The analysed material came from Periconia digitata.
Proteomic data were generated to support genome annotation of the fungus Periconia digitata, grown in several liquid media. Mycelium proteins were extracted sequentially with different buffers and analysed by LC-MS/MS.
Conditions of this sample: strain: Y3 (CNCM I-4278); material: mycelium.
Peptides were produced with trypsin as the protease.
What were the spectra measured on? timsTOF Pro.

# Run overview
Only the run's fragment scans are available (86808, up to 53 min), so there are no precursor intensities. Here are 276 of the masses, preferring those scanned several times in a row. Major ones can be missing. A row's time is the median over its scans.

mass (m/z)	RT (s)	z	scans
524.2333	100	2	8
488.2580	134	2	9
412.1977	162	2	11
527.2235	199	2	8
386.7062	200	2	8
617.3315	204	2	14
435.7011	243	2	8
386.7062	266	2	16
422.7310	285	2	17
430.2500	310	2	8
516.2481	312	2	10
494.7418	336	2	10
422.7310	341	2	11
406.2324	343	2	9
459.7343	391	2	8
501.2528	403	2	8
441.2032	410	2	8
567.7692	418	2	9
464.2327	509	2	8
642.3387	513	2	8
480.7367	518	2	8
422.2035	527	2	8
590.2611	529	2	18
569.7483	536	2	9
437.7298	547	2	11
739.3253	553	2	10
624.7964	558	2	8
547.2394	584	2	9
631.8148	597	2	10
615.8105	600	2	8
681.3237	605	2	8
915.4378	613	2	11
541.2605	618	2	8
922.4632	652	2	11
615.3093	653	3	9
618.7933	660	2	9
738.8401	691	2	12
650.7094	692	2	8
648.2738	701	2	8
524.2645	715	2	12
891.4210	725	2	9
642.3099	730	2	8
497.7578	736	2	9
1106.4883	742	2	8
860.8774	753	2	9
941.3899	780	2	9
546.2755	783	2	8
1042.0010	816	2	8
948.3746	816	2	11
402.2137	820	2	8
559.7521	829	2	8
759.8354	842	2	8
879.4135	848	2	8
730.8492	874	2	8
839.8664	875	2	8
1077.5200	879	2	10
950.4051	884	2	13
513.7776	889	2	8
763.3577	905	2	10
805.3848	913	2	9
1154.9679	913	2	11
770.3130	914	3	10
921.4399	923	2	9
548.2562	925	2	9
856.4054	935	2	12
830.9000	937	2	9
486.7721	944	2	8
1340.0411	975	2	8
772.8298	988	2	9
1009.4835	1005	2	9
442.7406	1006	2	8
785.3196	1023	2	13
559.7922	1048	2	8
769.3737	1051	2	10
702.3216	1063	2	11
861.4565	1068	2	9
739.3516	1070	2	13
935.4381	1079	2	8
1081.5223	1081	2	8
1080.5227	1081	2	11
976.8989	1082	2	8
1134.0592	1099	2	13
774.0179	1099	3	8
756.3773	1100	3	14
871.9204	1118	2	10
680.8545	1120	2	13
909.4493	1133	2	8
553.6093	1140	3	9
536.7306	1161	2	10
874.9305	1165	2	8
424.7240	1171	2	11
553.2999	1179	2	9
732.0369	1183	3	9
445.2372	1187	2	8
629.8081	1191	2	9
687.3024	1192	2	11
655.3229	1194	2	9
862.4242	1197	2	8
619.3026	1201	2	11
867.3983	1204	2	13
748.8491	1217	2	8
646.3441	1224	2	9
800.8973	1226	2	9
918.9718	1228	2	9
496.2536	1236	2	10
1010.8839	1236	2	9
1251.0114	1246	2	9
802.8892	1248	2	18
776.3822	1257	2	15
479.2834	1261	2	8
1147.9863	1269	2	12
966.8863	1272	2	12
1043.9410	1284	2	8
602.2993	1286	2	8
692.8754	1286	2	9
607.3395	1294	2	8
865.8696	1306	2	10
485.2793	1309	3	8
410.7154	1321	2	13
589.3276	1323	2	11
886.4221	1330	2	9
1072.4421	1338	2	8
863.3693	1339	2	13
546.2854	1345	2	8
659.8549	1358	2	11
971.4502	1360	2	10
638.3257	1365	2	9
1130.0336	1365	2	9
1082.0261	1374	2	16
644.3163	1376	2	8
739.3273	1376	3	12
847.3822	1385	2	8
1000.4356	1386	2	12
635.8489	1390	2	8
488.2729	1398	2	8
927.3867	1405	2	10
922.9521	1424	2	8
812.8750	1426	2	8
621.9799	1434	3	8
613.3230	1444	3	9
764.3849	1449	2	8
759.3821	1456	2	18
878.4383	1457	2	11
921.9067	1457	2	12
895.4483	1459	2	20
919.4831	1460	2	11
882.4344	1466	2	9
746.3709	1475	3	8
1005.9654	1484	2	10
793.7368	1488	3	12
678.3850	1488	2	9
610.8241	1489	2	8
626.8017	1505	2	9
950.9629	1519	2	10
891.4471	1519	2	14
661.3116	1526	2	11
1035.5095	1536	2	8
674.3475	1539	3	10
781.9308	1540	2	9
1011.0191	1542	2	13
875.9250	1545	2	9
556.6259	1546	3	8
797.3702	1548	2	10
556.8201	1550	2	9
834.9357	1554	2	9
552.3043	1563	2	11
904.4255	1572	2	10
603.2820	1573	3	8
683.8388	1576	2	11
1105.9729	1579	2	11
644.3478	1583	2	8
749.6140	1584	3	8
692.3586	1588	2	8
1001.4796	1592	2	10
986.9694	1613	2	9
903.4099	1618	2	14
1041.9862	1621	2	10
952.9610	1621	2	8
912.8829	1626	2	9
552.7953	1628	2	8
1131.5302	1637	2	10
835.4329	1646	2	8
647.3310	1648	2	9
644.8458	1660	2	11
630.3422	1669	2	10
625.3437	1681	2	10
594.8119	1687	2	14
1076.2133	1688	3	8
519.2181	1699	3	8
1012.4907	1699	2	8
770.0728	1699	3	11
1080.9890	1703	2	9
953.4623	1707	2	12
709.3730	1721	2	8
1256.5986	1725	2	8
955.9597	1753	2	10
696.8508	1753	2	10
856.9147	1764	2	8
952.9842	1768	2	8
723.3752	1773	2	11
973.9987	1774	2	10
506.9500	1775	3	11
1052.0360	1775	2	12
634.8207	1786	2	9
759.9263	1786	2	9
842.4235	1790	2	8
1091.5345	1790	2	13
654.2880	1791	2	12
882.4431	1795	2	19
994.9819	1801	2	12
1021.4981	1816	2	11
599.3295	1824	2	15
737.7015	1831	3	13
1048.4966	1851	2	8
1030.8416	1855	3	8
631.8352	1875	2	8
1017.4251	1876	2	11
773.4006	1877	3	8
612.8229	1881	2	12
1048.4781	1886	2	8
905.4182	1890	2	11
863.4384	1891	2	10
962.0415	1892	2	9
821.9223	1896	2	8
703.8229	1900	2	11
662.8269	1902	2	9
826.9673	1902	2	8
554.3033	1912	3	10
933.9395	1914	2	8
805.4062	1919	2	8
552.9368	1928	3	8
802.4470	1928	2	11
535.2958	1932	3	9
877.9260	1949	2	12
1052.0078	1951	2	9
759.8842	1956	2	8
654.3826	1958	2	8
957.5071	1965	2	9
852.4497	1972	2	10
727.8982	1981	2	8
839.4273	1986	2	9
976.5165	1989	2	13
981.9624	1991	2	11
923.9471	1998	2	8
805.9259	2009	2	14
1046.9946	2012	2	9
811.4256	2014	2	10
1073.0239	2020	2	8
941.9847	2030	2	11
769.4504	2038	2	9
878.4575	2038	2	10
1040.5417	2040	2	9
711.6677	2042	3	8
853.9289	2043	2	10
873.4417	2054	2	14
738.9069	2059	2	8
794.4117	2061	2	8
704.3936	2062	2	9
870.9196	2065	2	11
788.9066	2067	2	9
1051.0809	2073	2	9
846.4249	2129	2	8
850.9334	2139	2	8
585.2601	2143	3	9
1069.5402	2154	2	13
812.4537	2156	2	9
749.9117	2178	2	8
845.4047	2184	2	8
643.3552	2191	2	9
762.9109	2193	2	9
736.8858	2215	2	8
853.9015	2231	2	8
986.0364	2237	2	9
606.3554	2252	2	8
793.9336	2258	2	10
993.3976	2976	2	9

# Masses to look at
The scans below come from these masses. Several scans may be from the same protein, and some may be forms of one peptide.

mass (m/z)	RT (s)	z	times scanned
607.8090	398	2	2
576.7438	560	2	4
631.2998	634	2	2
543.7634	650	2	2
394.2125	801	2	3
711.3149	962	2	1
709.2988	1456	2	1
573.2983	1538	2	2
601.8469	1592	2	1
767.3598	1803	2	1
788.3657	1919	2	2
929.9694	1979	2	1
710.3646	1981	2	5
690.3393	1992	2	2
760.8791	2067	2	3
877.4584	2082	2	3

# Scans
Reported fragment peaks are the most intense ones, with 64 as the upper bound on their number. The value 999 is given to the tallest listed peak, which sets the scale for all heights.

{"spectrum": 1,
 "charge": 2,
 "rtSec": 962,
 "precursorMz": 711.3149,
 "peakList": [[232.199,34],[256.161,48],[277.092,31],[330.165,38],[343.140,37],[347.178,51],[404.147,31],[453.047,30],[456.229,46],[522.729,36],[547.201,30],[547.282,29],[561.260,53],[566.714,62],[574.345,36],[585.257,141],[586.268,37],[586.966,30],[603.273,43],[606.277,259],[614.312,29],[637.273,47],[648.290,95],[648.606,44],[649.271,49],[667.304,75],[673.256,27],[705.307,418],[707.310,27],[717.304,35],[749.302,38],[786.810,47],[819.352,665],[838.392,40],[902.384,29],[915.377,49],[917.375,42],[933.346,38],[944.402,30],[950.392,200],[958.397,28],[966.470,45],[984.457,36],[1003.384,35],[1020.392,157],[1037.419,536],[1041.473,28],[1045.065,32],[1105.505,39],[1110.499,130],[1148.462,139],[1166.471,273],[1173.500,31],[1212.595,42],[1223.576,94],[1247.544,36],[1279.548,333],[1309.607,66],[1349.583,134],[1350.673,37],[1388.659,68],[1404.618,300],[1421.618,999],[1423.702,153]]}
Assigned peaks: 561.260 (y5) | 648.290 (y6) | 705.307 (y7) | 819.352 (y8) | 950.392 (y9) | 1037.419 (y10) | 1166.471 (y11) | 1279.548 (y12) | 256.161 (b3) | 603.273 (b6) | 717.304 (b7) | 1020.392 (y10-NH3) | 1148.462 (y11-H2O) | 585.257 (b6-H2O) | 958.397 (b10-H2O) | 1421.618 (precursor) | 330.165 (internal-LES)
Sequence: AALESMNGSDVDGR (prob. 0.99)
Protein: RRM domain-containing protein (PDIGIT_LOCUS4584, A0A9W4U8S1)

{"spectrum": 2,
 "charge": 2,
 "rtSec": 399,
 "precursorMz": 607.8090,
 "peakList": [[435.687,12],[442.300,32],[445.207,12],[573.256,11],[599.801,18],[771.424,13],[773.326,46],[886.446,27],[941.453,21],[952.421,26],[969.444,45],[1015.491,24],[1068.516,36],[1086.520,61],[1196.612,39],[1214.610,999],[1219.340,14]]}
Assigned peaks: 442.300 (y4) | 771.424 (y7) | 886.446 (y8) | 1015.491 (y9) | 1086.520 (y10) | 573.256 (b5) | 773.326 (b7) | 435.687 (b8^2) | 969.444 (b9) | 1068.516 (b10) | 952.421 (b9-NH3) | 941.453 (a9)
Sequence: KAEDEAEPVVK (prob. 0.99)
Protein: RRM domain-containing protein (PDIGIT_LOCUS4584, A0A9W4U8S1)

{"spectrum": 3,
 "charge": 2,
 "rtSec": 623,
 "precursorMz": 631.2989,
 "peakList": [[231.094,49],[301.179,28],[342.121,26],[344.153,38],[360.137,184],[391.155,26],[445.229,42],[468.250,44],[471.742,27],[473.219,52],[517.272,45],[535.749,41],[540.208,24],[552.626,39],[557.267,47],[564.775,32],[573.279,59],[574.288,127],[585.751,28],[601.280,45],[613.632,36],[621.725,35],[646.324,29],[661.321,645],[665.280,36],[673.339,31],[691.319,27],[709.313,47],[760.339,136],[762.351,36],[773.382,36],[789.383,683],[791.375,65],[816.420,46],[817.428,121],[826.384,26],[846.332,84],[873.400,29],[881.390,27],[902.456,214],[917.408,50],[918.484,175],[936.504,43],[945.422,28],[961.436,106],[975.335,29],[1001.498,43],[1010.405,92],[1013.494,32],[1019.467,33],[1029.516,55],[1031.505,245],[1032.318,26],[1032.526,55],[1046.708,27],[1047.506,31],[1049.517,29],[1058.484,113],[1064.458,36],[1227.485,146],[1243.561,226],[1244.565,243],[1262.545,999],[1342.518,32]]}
Assigned peaks: 517.272 (y4) | 574.288 (y5) | 661.321 (y6) | 789.383 (y7) | 902.456 (y8) | 1031.505 (y9) | 231.094 (b2) | 360.137 (b3) | 473.219 (b4) | 601.280 (b5) | 557.267 (y5-NH3) | 1013.494 (y9-H2O) | 342.121 (b3-H2O) | 445.229 (a4) | 573.279 (a5)
Sequence: TEEIQSGENVR (prob. 0.99)
Protein: MoaB/Mog domain-containing protein (PDIGIT_LOCUS2038, A0A9W4U6E9)

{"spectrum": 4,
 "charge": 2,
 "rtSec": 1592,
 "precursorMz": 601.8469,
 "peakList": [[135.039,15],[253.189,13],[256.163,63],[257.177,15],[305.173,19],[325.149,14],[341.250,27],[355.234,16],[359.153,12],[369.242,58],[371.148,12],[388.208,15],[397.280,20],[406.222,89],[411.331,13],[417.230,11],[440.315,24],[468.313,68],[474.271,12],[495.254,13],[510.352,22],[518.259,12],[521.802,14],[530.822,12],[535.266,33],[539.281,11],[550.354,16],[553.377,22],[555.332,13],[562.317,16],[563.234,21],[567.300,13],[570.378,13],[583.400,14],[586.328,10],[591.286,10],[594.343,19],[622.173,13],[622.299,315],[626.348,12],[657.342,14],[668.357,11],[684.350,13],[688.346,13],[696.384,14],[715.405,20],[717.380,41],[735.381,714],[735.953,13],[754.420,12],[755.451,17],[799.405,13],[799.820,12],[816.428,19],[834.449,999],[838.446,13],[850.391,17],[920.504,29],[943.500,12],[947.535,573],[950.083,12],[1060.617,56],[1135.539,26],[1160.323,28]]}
Assigned peaks: 406.222 (y4) | 535.266 (y5) | 622.299 (y6) | 735.381 (y7) | 834.449 (y8) | 947.535 (y9) | 474.271 (y9^2) | 1060.617 (y10) | 256.163 (b3) | 369.242 (b4) | 468.313 (b5) | 717.380 (y7-H2O) | 521.802 (y10-H2O^2) | 341.250 (a4) | 397.280 (internal-AILV)
Sequence: AAILVISETASK (prob. 0.99)
Protein: MoaB/Mog domain-containing protein (PDIGIT_LOCUS2038, A0A9W4U6E9)

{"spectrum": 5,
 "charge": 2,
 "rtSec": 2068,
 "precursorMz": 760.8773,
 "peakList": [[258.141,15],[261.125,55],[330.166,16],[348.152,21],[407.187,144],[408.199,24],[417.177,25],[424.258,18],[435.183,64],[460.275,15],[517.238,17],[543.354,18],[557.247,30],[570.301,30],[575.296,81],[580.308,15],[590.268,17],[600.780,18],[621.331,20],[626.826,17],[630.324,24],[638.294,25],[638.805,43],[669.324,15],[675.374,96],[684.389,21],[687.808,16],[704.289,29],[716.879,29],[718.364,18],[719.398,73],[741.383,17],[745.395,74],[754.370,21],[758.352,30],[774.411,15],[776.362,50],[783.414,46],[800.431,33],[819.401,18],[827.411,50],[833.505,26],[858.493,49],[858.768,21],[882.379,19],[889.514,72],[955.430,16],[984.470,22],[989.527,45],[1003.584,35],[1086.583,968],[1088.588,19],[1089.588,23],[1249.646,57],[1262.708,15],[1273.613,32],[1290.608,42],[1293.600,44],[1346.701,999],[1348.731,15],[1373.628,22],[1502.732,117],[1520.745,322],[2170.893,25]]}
Assigned peaks: 460.275 (y4) | 575.296 (y5) | 745.395 (y7) | 858.493 (y8) | 989.527 (y9) | 1086.583 (y10) | 1249.646 (y11) | 1346.701 (y12) | 435.183 (b4) | 776.362 (b7) | 417.177 (b4-H2O) | 758.352 (b7-H2O) | 261.125 (internal-PY) | 348.152 (internal-SPY)
Sequence: SSPYPMLAVDEALK (prob. 0.99)
Protein: MoaB/Mog domain-containing protein (PDIGIT_LOCUS2038, A0A9W4U6E9)

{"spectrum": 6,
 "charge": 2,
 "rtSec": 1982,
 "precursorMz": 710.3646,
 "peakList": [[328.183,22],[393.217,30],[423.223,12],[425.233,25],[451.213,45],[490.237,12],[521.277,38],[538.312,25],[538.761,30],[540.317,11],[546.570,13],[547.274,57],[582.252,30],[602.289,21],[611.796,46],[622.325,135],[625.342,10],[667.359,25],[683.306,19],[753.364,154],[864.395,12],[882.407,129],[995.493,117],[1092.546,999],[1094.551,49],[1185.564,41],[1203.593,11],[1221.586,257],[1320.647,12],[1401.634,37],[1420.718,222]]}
Assigned peaks: -
Sequence: no confident match

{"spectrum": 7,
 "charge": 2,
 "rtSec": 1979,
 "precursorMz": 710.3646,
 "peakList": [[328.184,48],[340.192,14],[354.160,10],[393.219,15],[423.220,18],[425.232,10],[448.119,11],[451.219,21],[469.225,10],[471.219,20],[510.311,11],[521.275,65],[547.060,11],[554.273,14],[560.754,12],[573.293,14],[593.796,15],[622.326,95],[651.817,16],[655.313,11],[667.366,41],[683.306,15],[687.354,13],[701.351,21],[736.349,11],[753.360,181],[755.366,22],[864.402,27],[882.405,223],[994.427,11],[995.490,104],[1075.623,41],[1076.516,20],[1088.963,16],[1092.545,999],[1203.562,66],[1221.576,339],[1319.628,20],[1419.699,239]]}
Assigned peaks: -
Sequence: unknown

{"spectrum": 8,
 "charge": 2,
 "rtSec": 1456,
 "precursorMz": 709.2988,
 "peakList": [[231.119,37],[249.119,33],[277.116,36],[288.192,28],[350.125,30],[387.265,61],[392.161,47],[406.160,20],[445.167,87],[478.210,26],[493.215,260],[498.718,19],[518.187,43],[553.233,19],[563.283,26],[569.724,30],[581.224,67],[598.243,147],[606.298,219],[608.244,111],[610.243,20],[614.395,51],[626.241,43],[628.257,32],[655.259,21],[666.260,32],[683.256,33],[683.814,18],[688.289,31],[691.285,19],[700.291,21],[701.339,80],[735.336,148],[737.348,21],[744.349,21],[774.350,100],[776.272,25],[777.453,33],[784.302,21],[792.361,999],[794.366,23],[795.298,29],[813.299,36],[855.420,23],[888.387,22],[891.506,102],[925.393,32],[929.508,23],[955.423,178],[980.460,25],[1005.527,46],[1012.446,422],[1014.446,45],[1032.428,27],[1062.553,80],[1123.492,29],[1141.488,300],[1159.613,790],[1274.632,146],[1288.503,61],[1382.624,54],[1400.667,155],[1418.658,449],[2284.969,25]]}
Assigned peaks: 493.215 (y4) | 606.298 (y5) | 735.336 (y6) | 792.361 (y7) | 955.423 (y8) | 478.210 (y8^2) | 1012.446 (y9) | 1141.488 (y10) | 277.116 (b2) | 406.160 (b3) | 626.241 (b5) | 683.256 (b6) | 925.393 (b8) | 774.350 (y7-H2O) | 445.167 (b4-H2O) | 249.119 (a2) | 598.243 (a5) | 700.291 (precursor-H2O^2)
Sequence: EFEGYGEITGC[Carbamidomethyl]R (prob. 0.99)
Protein: RRM domain-containing protein (PDIGIT_LOCUS4584, A0A9W4U8S1)

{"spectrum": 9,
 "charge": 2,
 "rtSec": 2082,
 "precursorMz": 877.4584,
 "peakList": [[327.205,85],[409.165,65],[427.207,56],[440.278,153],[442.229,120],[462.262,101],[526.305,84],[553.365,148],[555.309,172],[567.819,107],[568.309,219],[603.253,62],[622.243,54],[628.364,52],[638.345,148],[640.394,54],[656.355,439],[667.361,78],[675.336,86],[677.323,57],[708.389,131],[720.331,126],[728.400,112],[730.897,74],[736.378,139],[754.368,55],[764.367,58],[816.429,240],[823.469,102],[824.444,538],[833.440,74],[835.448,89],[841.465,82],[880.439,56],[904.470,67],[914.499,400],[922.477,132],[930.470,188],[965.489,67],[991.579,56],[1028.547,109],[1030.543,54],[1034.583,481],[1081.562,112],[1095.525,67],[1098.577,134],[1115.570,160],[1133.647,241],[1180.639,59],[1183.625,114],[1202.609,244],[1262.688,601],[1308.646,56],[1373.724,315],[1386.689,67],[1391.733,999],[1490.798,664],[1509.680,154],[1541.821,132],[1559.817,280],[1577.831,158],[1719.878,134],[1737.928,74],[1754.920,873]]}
Assigned peaks: 720.331 (y7) | 930.470 (y9) | 555.309 (b5) | 656.355 (b6) | 824.444 (b8) | 1034.583 (b10) | 1133.647 (b11) | 1262.688 (b12) | 1391.733 (b13) | 1490.798 (b14) | 1577.831 (b15) | 603.253 (y6-H2O) | 638.345 (b6-H2O) | 736.378 (b7-NH3) | 904.470 (b9-NH3) | 1373.724 (b13-H2O) | 1559.817 (b15-H2O) | 628.364 (a6) | 442.229 (internal-IAEQ) | 667.361 (internal-PIVEEV)
Sequence: IIAEQTPAPIVEEVSAS (prob. 0.99)
Protein: MoaB/Mog domain-containing protein (PDIGIT_LOCUS2038, A0A9W4U6E9)

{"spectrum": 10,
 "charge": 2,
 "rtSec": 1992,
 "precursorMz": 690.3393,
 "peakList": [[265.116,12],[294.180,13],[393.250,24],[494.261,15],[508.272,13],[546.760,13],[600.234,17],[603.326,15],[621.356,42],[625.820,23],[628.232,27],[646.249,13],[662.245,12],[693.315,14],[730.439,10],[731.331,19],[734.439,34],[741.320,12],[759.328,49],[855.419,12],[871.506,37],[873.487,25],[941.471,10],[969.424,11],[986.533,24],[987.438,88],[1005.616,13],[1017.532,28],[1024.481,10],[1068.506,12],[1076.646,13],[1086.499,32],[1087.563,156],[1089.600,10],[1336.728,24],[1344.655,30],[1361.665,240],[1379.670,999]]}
Assigned peaks: 294.180 (y2) | 393.250 (y3) | 508.272 (y4) | 621.356 (y5) | 734.439 (y6) | 871.506 (y7) | 986.533 (y8) | 1087.563 (y9) | 625.820 (y10^2) | 646.249 (b5) | 759.328 (b6) | 987.438 (b8) | 1086.499 (b9) | 628.232 (b5-H2O) | 741.320 (b6-H2O) | 969.424 (b8-H2O) | 1068.506 (b9-H2O) | 265.116 (a2) | 731.331 (a6) | 1379.670 (precursor)
Sequence: EYTDHLLDVFK (prob. 0.99)
Protein: Glycoside hydrolase/deacetylase (PDIGIT_LOCUS13242, A0A9W4UQN1)

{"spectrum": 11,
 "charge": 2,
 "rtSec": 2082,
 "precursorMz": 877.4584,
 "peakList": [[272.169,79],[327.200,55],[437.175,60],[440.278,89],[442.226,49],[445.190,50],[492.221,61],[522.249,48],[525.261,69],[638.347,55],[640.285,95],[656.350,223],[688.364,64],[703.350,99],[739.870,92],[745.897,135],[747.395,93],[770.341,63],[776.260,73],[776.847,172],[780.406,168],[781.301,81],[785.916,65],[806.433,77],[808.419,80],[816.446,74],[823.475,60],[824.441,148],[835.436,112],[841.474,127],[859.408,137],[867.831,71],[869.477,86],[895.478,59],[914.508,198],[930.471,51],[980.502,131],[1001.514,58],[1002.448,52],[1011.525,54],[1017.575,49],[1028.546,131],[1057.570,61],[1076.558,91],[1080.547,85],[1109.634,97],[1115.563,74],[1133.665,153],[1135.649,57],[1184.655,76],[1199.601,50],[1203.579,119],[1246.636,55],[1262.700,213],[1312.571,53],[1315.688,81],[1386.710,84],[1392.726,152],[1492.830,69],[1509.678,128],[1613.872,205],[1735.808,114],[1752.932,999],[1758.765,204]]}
Same precursor as scan 9 and at about the same time. The peaks in common include that scan's b6, b8, b11, b12 and y9.
Assigned peaks: 492.221 (y5) | 930.471 (y9) | 1001.514 (y10) | 1199.601 (y12) | 656.350 (b6) | 824.441 (b8) | 1133.665 (b11) | 1262.700 (b12) | 1080.547 (y11-H2O) | 638.347 (b6-H2O) | 806.433 (b8-H2O) | 1017.575 (b10-NH3)
Sequence: IIAEQTPAPIVEEVSAS (prob. 0.90)
Protein: MoaB/Mog domain-containing protein (PDIGIT_LOCUS2038, A0A9W4U6E9)

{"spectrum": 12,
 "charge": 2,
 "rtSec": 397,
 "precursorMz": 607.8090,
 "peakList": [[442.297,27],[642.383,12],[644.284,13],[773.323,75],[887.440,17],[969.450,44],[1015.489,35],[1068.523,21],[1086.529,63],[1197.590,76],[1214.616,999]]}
Same precursor as scan 2 and at about the same time. The peaks in common include that scan's b7, b9, b10, y4, y9 and y10.
Assigned peaks: 442.297 (y4) | 642.383 (y6) | 1015.489 (y9) | 1086.529 (y10) | 644.284 (b6) | 773.323 (b7) | 969.450 (b9) | 1068.523 (b10) | 1214.616 (precursor)
Sequence: KAEDEAEPVVK (prob. 0.99)
Protein: RRM domain-containing protein (PDIGIT_LOCUS4584, A0A9W4U8S1)

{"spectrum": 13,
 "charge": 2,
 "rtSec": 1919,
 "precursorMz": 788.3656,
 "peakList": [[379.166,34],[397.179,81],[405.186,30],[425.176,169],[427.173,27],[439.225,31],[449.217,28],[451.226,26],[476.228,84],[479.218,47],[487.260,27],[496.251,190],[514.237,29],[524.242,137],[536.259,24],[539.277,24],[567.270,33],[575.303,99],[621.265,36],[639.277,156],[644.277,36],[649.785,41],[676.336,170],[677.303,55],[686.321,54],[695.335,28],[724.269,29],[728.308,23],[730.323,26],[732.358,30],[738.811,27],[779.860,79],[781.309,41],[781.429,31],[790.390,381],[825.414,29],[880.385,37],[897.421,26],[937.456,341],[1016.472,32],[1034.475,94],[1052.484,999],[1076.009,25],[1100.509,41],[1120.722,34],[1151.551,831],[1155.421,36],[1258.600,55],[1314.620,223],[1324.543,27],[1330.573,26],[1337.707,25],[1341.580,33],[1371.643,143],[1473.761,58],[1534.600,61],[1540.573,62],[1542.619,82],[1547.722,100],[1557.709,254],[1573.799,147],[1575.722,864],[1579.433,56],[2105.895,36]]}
Assigned peaks: 476.228 (y4) | 575.303 (y5) | 676.336 (y6) | 790.390 (y7) | 937.456 (y8) | 1052.484 (y9) | 1151.551 (y10) | 1314.620 (y11) | 1371.643 (y12) | 686.321 (y12^2) | 425.176 (b4) | 524.242 (b5) | 639.277 (b6) | 1100.509 (b10) | 1034.475 (y9-H2O) | 567.270 (y10-H2O^2) | 677.303 (y12-H2O^2) | 621.265 (b6-H2O) | 1341.580 (b12-NH3) | 496.251 (a5) | 779.860 (precursor-NH3^2) | 1575.722 (precursor)
Sequence: GFGYVDFNTVEEAK (prob. 0.99)
Protein: RRM domain-containing protein (PDIGIT_LOCUS4584, A0A9W4U8S1)

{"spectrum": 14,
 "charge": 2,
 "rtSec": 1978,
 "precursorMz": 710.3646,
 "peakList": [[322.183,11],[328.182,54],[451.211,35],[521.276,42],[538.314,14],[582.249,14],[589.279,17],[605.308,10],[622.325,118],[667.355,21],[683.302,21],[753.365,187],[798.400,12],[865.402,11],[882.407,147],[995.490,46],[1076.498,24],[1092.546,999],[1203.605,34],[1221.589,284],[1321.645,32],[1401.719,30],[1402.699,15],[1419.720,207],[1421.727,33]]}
Assigned peaks: -
Sequence: no confident match

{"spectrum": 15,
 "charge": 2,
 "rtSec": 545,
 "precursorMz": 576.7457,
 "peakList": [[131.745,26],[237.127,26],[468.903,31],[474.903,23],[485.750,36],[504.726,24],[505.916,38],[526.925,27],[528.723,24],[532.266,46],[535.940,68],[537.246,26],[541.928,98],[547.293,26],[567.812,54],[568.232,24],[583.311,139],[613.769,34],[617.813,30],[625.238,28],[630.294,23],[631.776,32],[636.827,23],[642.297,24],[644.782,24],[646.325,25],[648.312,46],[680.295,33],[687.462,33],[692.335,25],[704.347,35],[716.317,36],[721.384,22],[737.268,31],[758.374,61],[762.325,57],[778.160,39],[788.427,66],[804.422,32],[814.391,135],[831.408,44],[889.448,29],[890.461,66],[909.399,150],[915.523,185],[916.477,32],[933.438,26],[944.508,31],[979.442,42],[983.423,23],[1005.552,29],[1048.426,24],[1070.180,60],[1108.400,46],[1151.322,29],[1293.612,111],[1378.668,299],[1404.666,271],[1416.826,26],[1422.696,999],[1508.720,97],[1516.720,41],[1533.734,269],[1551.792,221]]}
Assigned peaks: -
Sequence: no reliable match

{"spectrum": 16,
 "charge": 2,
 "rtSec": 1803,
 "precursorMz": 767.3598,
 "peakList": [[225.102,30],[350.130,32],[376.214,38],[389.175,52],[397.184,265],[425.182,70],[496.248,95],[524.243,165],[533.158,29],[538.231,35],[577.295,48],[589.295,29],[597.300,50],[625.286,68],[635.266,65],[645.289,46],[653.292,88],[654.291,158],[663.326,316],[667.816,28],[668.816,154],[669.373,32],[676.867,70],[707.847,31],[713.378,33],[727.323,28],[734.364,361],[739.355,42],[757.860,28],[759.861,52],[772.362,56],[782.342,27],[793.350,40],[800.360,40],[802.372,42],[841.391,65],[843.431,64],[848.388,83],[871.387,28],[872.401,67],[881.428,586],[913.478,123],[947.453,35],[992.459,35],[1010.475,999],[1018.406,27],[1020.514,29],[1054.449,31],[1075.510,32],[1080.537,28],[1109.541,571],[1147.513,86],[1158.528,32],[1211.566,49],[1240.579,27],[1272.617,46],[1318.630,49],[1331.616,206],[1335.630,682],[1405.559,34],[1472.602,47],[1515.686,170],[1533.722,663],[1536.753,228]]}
Assigned peaks: 376.214 (y4) | 663.326 (y7) | 734.364 (y8) | 881.428 (y9) | 1010.475 (y10) | 1109.541 (y11) | 1272.617 (y12) | 425.182 (b4) | 524.243 (b5) | 653.292 (b6) | 800.360 (b7) | 871.387 (b8) | 1158.528 (b11) | 992.459 (y10-H2O) | 782.342 (b7-H2O) | 397.184 (a4) | 772.362 (a7) | 1533.722 (precursor)
Sequence: GFGYVEFASAESAAK (prob. 0.99)
Protein: RRM domain-containing protein (PDIGIT_LOCUS4584, A0A9W4U8S1)

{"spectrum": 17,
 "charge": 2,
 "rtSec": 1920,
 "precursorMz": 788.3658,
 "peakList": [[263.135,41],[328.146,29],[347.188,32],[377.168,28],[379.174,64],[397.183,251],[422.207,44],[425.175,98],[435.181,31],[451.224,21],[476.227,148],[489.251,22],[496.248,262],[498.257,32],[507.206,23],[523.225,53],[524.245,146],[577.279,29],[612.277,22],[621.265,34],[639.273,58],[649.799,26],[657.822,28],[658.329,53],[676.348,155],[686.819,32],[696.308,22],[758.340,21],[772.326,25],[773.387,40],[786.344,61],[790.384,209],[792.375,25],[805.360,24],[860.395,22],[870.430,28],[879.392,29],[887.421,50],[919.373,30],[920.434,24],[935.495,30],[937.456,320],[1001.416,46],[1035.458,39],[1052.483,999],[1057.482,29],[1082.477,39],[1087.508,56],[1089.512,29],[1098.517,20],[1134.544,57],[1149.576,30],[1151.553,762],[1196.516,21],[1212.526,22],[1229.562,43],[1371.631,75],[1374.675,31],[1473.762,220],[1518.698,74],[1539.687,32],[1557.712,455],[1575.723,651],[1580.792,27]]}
The same precursor as scan 13 and at about the same time. Shared peaks include scan 13's b6, y4, y6, y7, y8, y9, y10 and y12.
Assigned peaks: 347.188 (y3) | 476.227 (y4) | 676.348 (y6) | 790.384 (y7) | 937.456 (y8) | 1052.483 (y9) | 1151.553 (y10) | 657.822 (y11^2) | 1371.631 (y12) | 1518.698 (y13) | 425.175 (b4) | 524.245 (b5) | 639.273 (b6) | 786.344 (b7) | 1001.416 (b9) | 1229.562 (b11) | 658.329 (y6-H2O) | 920.434 (y8-NH3) | 1035.458 (y9-NH3) | 1134.544 (y10-NH3) | 621.265 (b6-H2O) | 1082.477 (b10-H2O) | 1212.526 (b11-NH3) | 397.183 (a4) | 758.340 (a7) | 1575.723 (precursor) | 263.135 (internal-YV) | 435.181 (internal-GYVD)
Sequence: GFGYVDFNTVEEAK (prob. 0.99)
Protein: RRM domain-containing protein (PDIGIT_LOCUS4584, A0A9W4U8S1)

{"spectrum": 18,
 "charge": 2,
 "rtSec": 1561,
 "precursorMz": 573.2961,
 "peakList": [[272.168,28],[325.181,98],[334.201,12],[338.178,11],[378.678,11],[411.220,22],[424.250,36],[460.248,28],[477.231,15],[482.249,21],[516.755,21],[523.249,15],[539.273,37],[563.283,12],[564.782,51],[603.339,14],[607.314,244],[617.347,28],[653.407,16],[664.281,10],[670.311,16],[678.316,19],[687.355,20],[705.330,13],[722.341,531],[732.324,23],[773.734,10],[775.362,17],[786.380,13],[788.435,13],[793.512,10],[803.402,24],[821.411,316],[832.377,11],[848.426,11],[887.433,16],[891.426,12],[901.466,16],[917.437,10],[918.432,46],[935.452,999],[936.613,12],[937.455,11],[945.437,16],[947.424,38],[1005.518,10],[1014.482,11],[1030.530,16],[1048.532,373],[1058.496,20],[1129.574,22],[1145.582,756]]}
Assigned peaks: 272.168 (y2) | 460.248 (y4) | 607.314 (y5) | 722.341 (y6) | 821.411 (y7) | 935.452 (y8) | 1048.532 (y9) | 325.181 (b3) | 424.250 (b4) | 539.273 (b5) | 803.402 (y7-H2O) | 917.437 (y8-H2O) | 918.432 (y8-NH3) | 1030.530 (y9-H2O) | 564.782 (precursor-NH3^2) | 1145.582 (precursor)
Sequence: PLNVDFSTPR (prob. 0.99)
Protein: RRM domain-containing protein (PDIGIT_LOCUS4584, A0A9W4U8S1)

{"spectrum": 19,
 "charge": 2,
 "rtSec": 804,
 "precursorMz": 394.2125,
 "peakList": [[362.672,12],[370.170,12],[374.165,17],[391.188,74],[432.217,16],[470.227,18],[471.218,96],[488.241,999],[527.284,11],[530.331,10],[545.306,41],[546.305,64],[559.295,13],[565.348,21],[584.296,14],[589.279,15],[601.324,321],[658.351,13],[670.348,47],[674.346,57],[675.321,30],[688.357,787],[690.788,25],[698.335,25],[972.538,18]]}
Assigned peaks: 391.188 (y3) | 488.241 (y4) | 601.324 (y5) | 688.357 (y6) | 374.165 (y3-NH3) | 470.227 (y4-H2O) | 471.218 (y4-NH3) | 584.296 (y5-NH3) | 670.348 (y6-H2O)
Sequence: VSLPTDR (prob. 0.99)
Protein: RRM domain-containing protein (PDIGIT_LOCUS4584, A0A9W4U8S1)

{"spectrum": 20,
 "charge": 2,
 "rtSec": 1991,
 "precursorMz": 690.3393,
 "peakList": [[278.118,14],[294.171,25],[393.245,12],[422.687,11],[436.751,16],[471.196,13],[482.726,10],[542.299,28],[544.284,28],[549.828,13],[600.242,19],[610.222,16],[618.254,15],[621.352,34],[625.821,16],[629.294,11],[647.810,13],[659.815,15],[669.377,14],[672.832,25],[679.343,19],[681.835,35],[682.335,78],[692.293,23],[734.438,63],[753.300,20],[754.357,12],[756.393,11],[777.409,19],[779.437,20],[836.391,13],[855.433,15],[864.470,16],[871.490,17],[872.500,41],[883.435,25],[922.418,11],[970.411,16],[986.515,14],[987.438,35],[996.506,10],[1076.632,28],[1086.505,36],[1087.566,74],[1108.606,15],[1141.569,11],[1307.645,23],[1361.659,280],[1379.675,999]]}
Same precursor as scan 10 and at about the same time. The peaks in common include scan 10's b9, y3, y5, y6, y7, y8, y9 and y10^2.
Assigned peaks: 393.245 (y3) | 621.352 (y5) | 734.438 (y6) | 871.490 (y7) | 986.515 (y8) | 1087.566 (y9) | 544.284 (y9^2) | 625.821 (y10^2) | 987.438 (b8) | 1086.505 (b9) | 681.835 (precursor-NH3^2) | 1379.675 (precursor)
Sequence: EYTDHLLDVFK (prob. 0.99)
Protein: Glycoside hydrolase/deacetylase (PDIGIT_LOCUS13242, A0A9W4UQN1)

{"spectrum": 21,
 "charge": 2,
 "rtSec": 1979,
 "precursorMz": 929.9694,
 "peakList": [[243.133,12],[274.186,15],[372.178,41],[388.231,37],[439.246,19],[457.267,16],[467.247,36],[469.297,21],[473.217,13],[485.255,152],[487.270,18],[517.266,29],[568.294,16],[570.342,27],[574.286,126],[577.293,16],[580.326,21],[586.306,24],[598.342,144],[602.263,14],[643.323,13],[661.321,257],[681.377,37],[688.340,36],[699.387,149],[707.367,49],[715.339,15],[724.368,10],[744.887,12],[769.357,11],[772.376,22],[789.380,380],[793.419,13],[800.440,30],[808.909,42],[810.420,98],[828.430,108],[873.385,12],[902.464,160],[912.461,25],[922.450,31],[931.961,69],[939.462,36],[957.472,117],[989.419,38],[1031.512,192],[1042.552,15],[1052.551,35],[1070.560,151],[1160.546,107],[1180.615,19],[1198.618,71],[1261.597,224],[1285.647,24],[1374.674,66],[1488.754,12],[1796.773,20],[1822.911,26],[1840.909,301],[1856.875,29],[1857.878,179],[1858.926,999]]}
Relative to scan 3, the neutral mass is about 597.34 Da heavier. The peaks in common include that scan's y4, y5, y6, y7, y8 and y9. Moved by the same mass: that scan's b2 to 828.430 (b7 here), b3 to 957.472 (b8 here), b4 to 1070.560 (b9 here), b5 to 1198.618 (b10 here).
Assigned peaks: 274.186 (y2) | 388.231 (y3) | 517.266 (y4) | 574.286 (y5) | 661.321 (y6) | 789.380 (y7) | 902.464 (y8) | 1031.512 (y9) | 1160.546 (y10) | 1261.597 (y11) | 1374.674 (y12) | 808.909 (y14^2) | 243.133 (b2) | 372.178 (b3) | 485.255 (b4) | 598.342 (b5) | 699.387 (b6) | 828.430 (b7) | 957.472 (b8) | 1070.560 (b9) | 1198.618 (b10) | 1285.647 (b11) | 643.323 (y6-H2O) | 467.247 (b4-H2O) | 580.326 (b5-H2O) | 681.377 (b6-H2O) | 810.420 (b7-H2O) | 939.462 (b8-H2O) | 1052.551 (b9-H2O) | 1180.615 (b10-H2O) | 457.267 (a4) | 800.440 (a7) | 1858.926 (precursor) | 469.297 (internal-IEIL)
Sequence: EIEILTEEIQSGENVR (prob. 0.99)
Protein: MoaB/Mog domain-containing protein (PDIGIT_LOCUS2038, A0A9W4U6E9)

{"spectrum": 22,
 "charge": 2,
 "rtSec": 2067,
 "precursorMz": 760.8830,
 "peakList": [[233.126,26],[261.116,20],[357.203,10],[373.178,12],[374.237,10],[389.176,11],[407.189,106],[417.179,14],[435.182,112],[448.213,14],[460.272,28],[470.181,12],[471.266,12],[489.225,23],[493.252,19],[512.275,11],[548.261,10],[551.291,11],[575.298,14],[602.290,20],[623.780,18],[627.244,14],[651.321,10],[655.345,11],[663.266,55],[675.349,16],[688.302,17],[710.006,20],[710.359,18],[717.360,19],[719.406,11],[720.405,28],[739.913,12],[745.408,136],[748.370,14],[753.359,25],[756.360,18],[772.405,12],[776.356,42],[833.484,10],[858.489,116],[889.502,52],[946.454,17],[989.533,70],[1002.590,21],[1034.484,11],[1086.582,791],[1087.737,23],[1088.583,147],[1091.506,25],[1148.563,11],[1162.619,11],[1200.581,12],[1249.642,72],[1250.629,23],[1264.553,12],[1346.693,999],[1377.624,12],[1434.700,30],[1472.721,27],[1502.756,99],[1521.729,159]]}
Same precursor as scan 5 and at about the same time. Recurring here: that scan's y4, y5, y7, y8, y9, y10, y11 and y12.
Assigned peaks: 460.272 (y4) | 575.298 (y5) | 745.408 (y7) | 858.489 (y8) | 989.533 (y9) | 1086.582 (y10) | 1249.642 (y11) | 1346.693 (y12) | 717.360 (y13^2) | 435.182 (b4) | 663.266 (b6) | 776.356 (b7) | 946.454 (b9) | 417.179 (b4-H2O) | 407.189 (a4)
Sequence: SSPYPMLAVDEALK (prob. 0.99)
Protein: MoaB/Mog domain-containing protein (PDIGIT_LOCUS2038, A0A9W4U6E9)
Likely also present: GTVVC[Carbamidomethyl]IGLPAGAYLK/2 at m/z 759.92, with 719.406 (y7) | 889.502 (y9) | 1002.590 (y10) | 1162.619 (y11)

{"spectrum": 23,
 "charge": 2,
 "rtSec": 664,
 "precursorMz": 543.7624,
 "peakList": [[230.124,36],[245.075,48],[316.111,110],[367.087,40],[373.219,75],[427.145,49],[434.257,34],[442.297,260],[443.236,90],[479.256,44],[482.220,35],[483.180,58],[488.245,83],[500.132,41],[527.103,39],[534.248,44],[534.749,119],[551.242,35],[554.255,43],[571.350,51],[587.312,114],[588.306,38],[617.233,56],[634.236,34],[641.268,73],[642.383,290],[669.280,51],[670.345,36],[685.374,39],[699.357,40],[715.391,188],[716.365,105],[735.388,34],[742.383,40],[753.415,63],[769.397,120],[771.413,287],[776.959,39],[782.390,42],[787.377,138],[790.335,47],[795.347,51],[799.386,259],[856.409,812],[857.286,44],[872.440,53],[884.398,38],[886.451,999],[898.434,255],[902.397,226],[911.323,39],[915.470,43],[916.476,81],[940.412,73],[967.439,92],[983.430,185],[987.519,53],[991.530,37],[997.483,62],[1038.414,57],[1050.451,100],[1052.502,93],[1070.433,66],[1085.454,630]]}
Relative to scan 2, this peptide measures about 128.09 Da lighter. The peaks in common include scan 2's y4, y7 and y8. Moved by the same mass: scan 2's b10 to 940.412 (b9 here).
Assigned peaks: 442.297 (y4) | 571.350 (y5) | 642.383 (y6) | 771.413 (y7) | 886.451 (y8) | 316.111 (b3) | 940.412 (b9) | 753.415 (y7-H2O) | 997.483 (y9-H2O) | 427.145 (b4-H2O) | 534.749 (precursor-H2O^2)
Sequence: AEDEAEPVVK (prob. 0.99)
Protein: RRM domain-containing protein (PDIGIT_LOCUS4584, A0A9W4U8S1)

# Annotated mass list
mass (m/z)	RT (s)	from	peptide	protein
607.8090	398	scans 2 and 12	KAEDEAEPVVK	RRM domain-containing protein (A0A9W4U8S1)
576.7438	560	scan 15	unlabelled	-
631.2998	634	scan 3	TEEIQSGENVR	MoaB/Mog domain-containing protein (A0A9W4U6E9)
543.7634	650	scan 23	AEDEAEPVVK	RRM domain-containing protein (A0A9W4U8S1)
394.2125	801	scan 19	VSLPTDR	RRM domain-containing protein (A0A9W4U8S1)
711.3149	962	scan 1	AALESMNGSDVDGR	RRM domain-containing protein (A0A9W4U8S1)
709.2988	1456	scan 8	EFEGYGEITGC[Carbamidomethyl]R	RRM domain-containing protein (A0A9W4U8S1)
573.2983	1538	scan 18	PLNVDFSTPR	RRM domain-containing protein (A0A9W4U8S1)
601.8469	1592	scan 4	AAILVISETASK	MoaB/Mog domain-containing protein (A0A9W4U6E9)
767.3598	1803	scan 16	GFGYVEFASAESAAK	RRM domain-containing protein (A0A9W4U8S1)
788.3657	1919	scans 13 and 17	GFGYVDFNTVEEAK	RRM domain-containing protein (A0A9W4U8S1)
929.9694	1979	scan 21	EIEILTEEIQSGENVR	MoaB/Mog domain-containing protein (A0A9W4U6E9)
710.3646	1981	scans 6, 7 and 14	unlabelled	-
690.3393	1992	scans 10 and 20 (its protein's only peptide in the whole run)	EYTDHLLDVFK	Glycoside hydrolase/deacetylase (A0A9W4UQN1) (rests on one peptide)
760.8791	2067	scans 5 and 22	SSPYPMLAVDEALK	MoaB/Mog domain-containing protein (A0A9W4U6E9)
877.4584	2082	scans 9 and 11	IIAEQTPAPIVEEVSAS	MoaB/Mog domain-containing protein (A0A9W4U6E9)

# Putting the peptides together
- Scans 1, 2, 8, 12, 13, 16, 17, 18, 19 and 23: 8 peptides of RRM domain-containing protein (PDIGIT_LOCUS4584, A0A9W4U8S1). These scans cover residues 207-217, 246-257, 269-283, 297-306, 360-366 and 373-400 of its 481 residues.
- Scans 3, 4, 5, 9, 11, 21 and 22: 5 peptides of MoaB/Mog domain-containing protein (PDIGIT_LOCUS2038, A0A9W4U6E9). These scans cover residues 26-37, 259-289 and 390-405 of its 697 residues.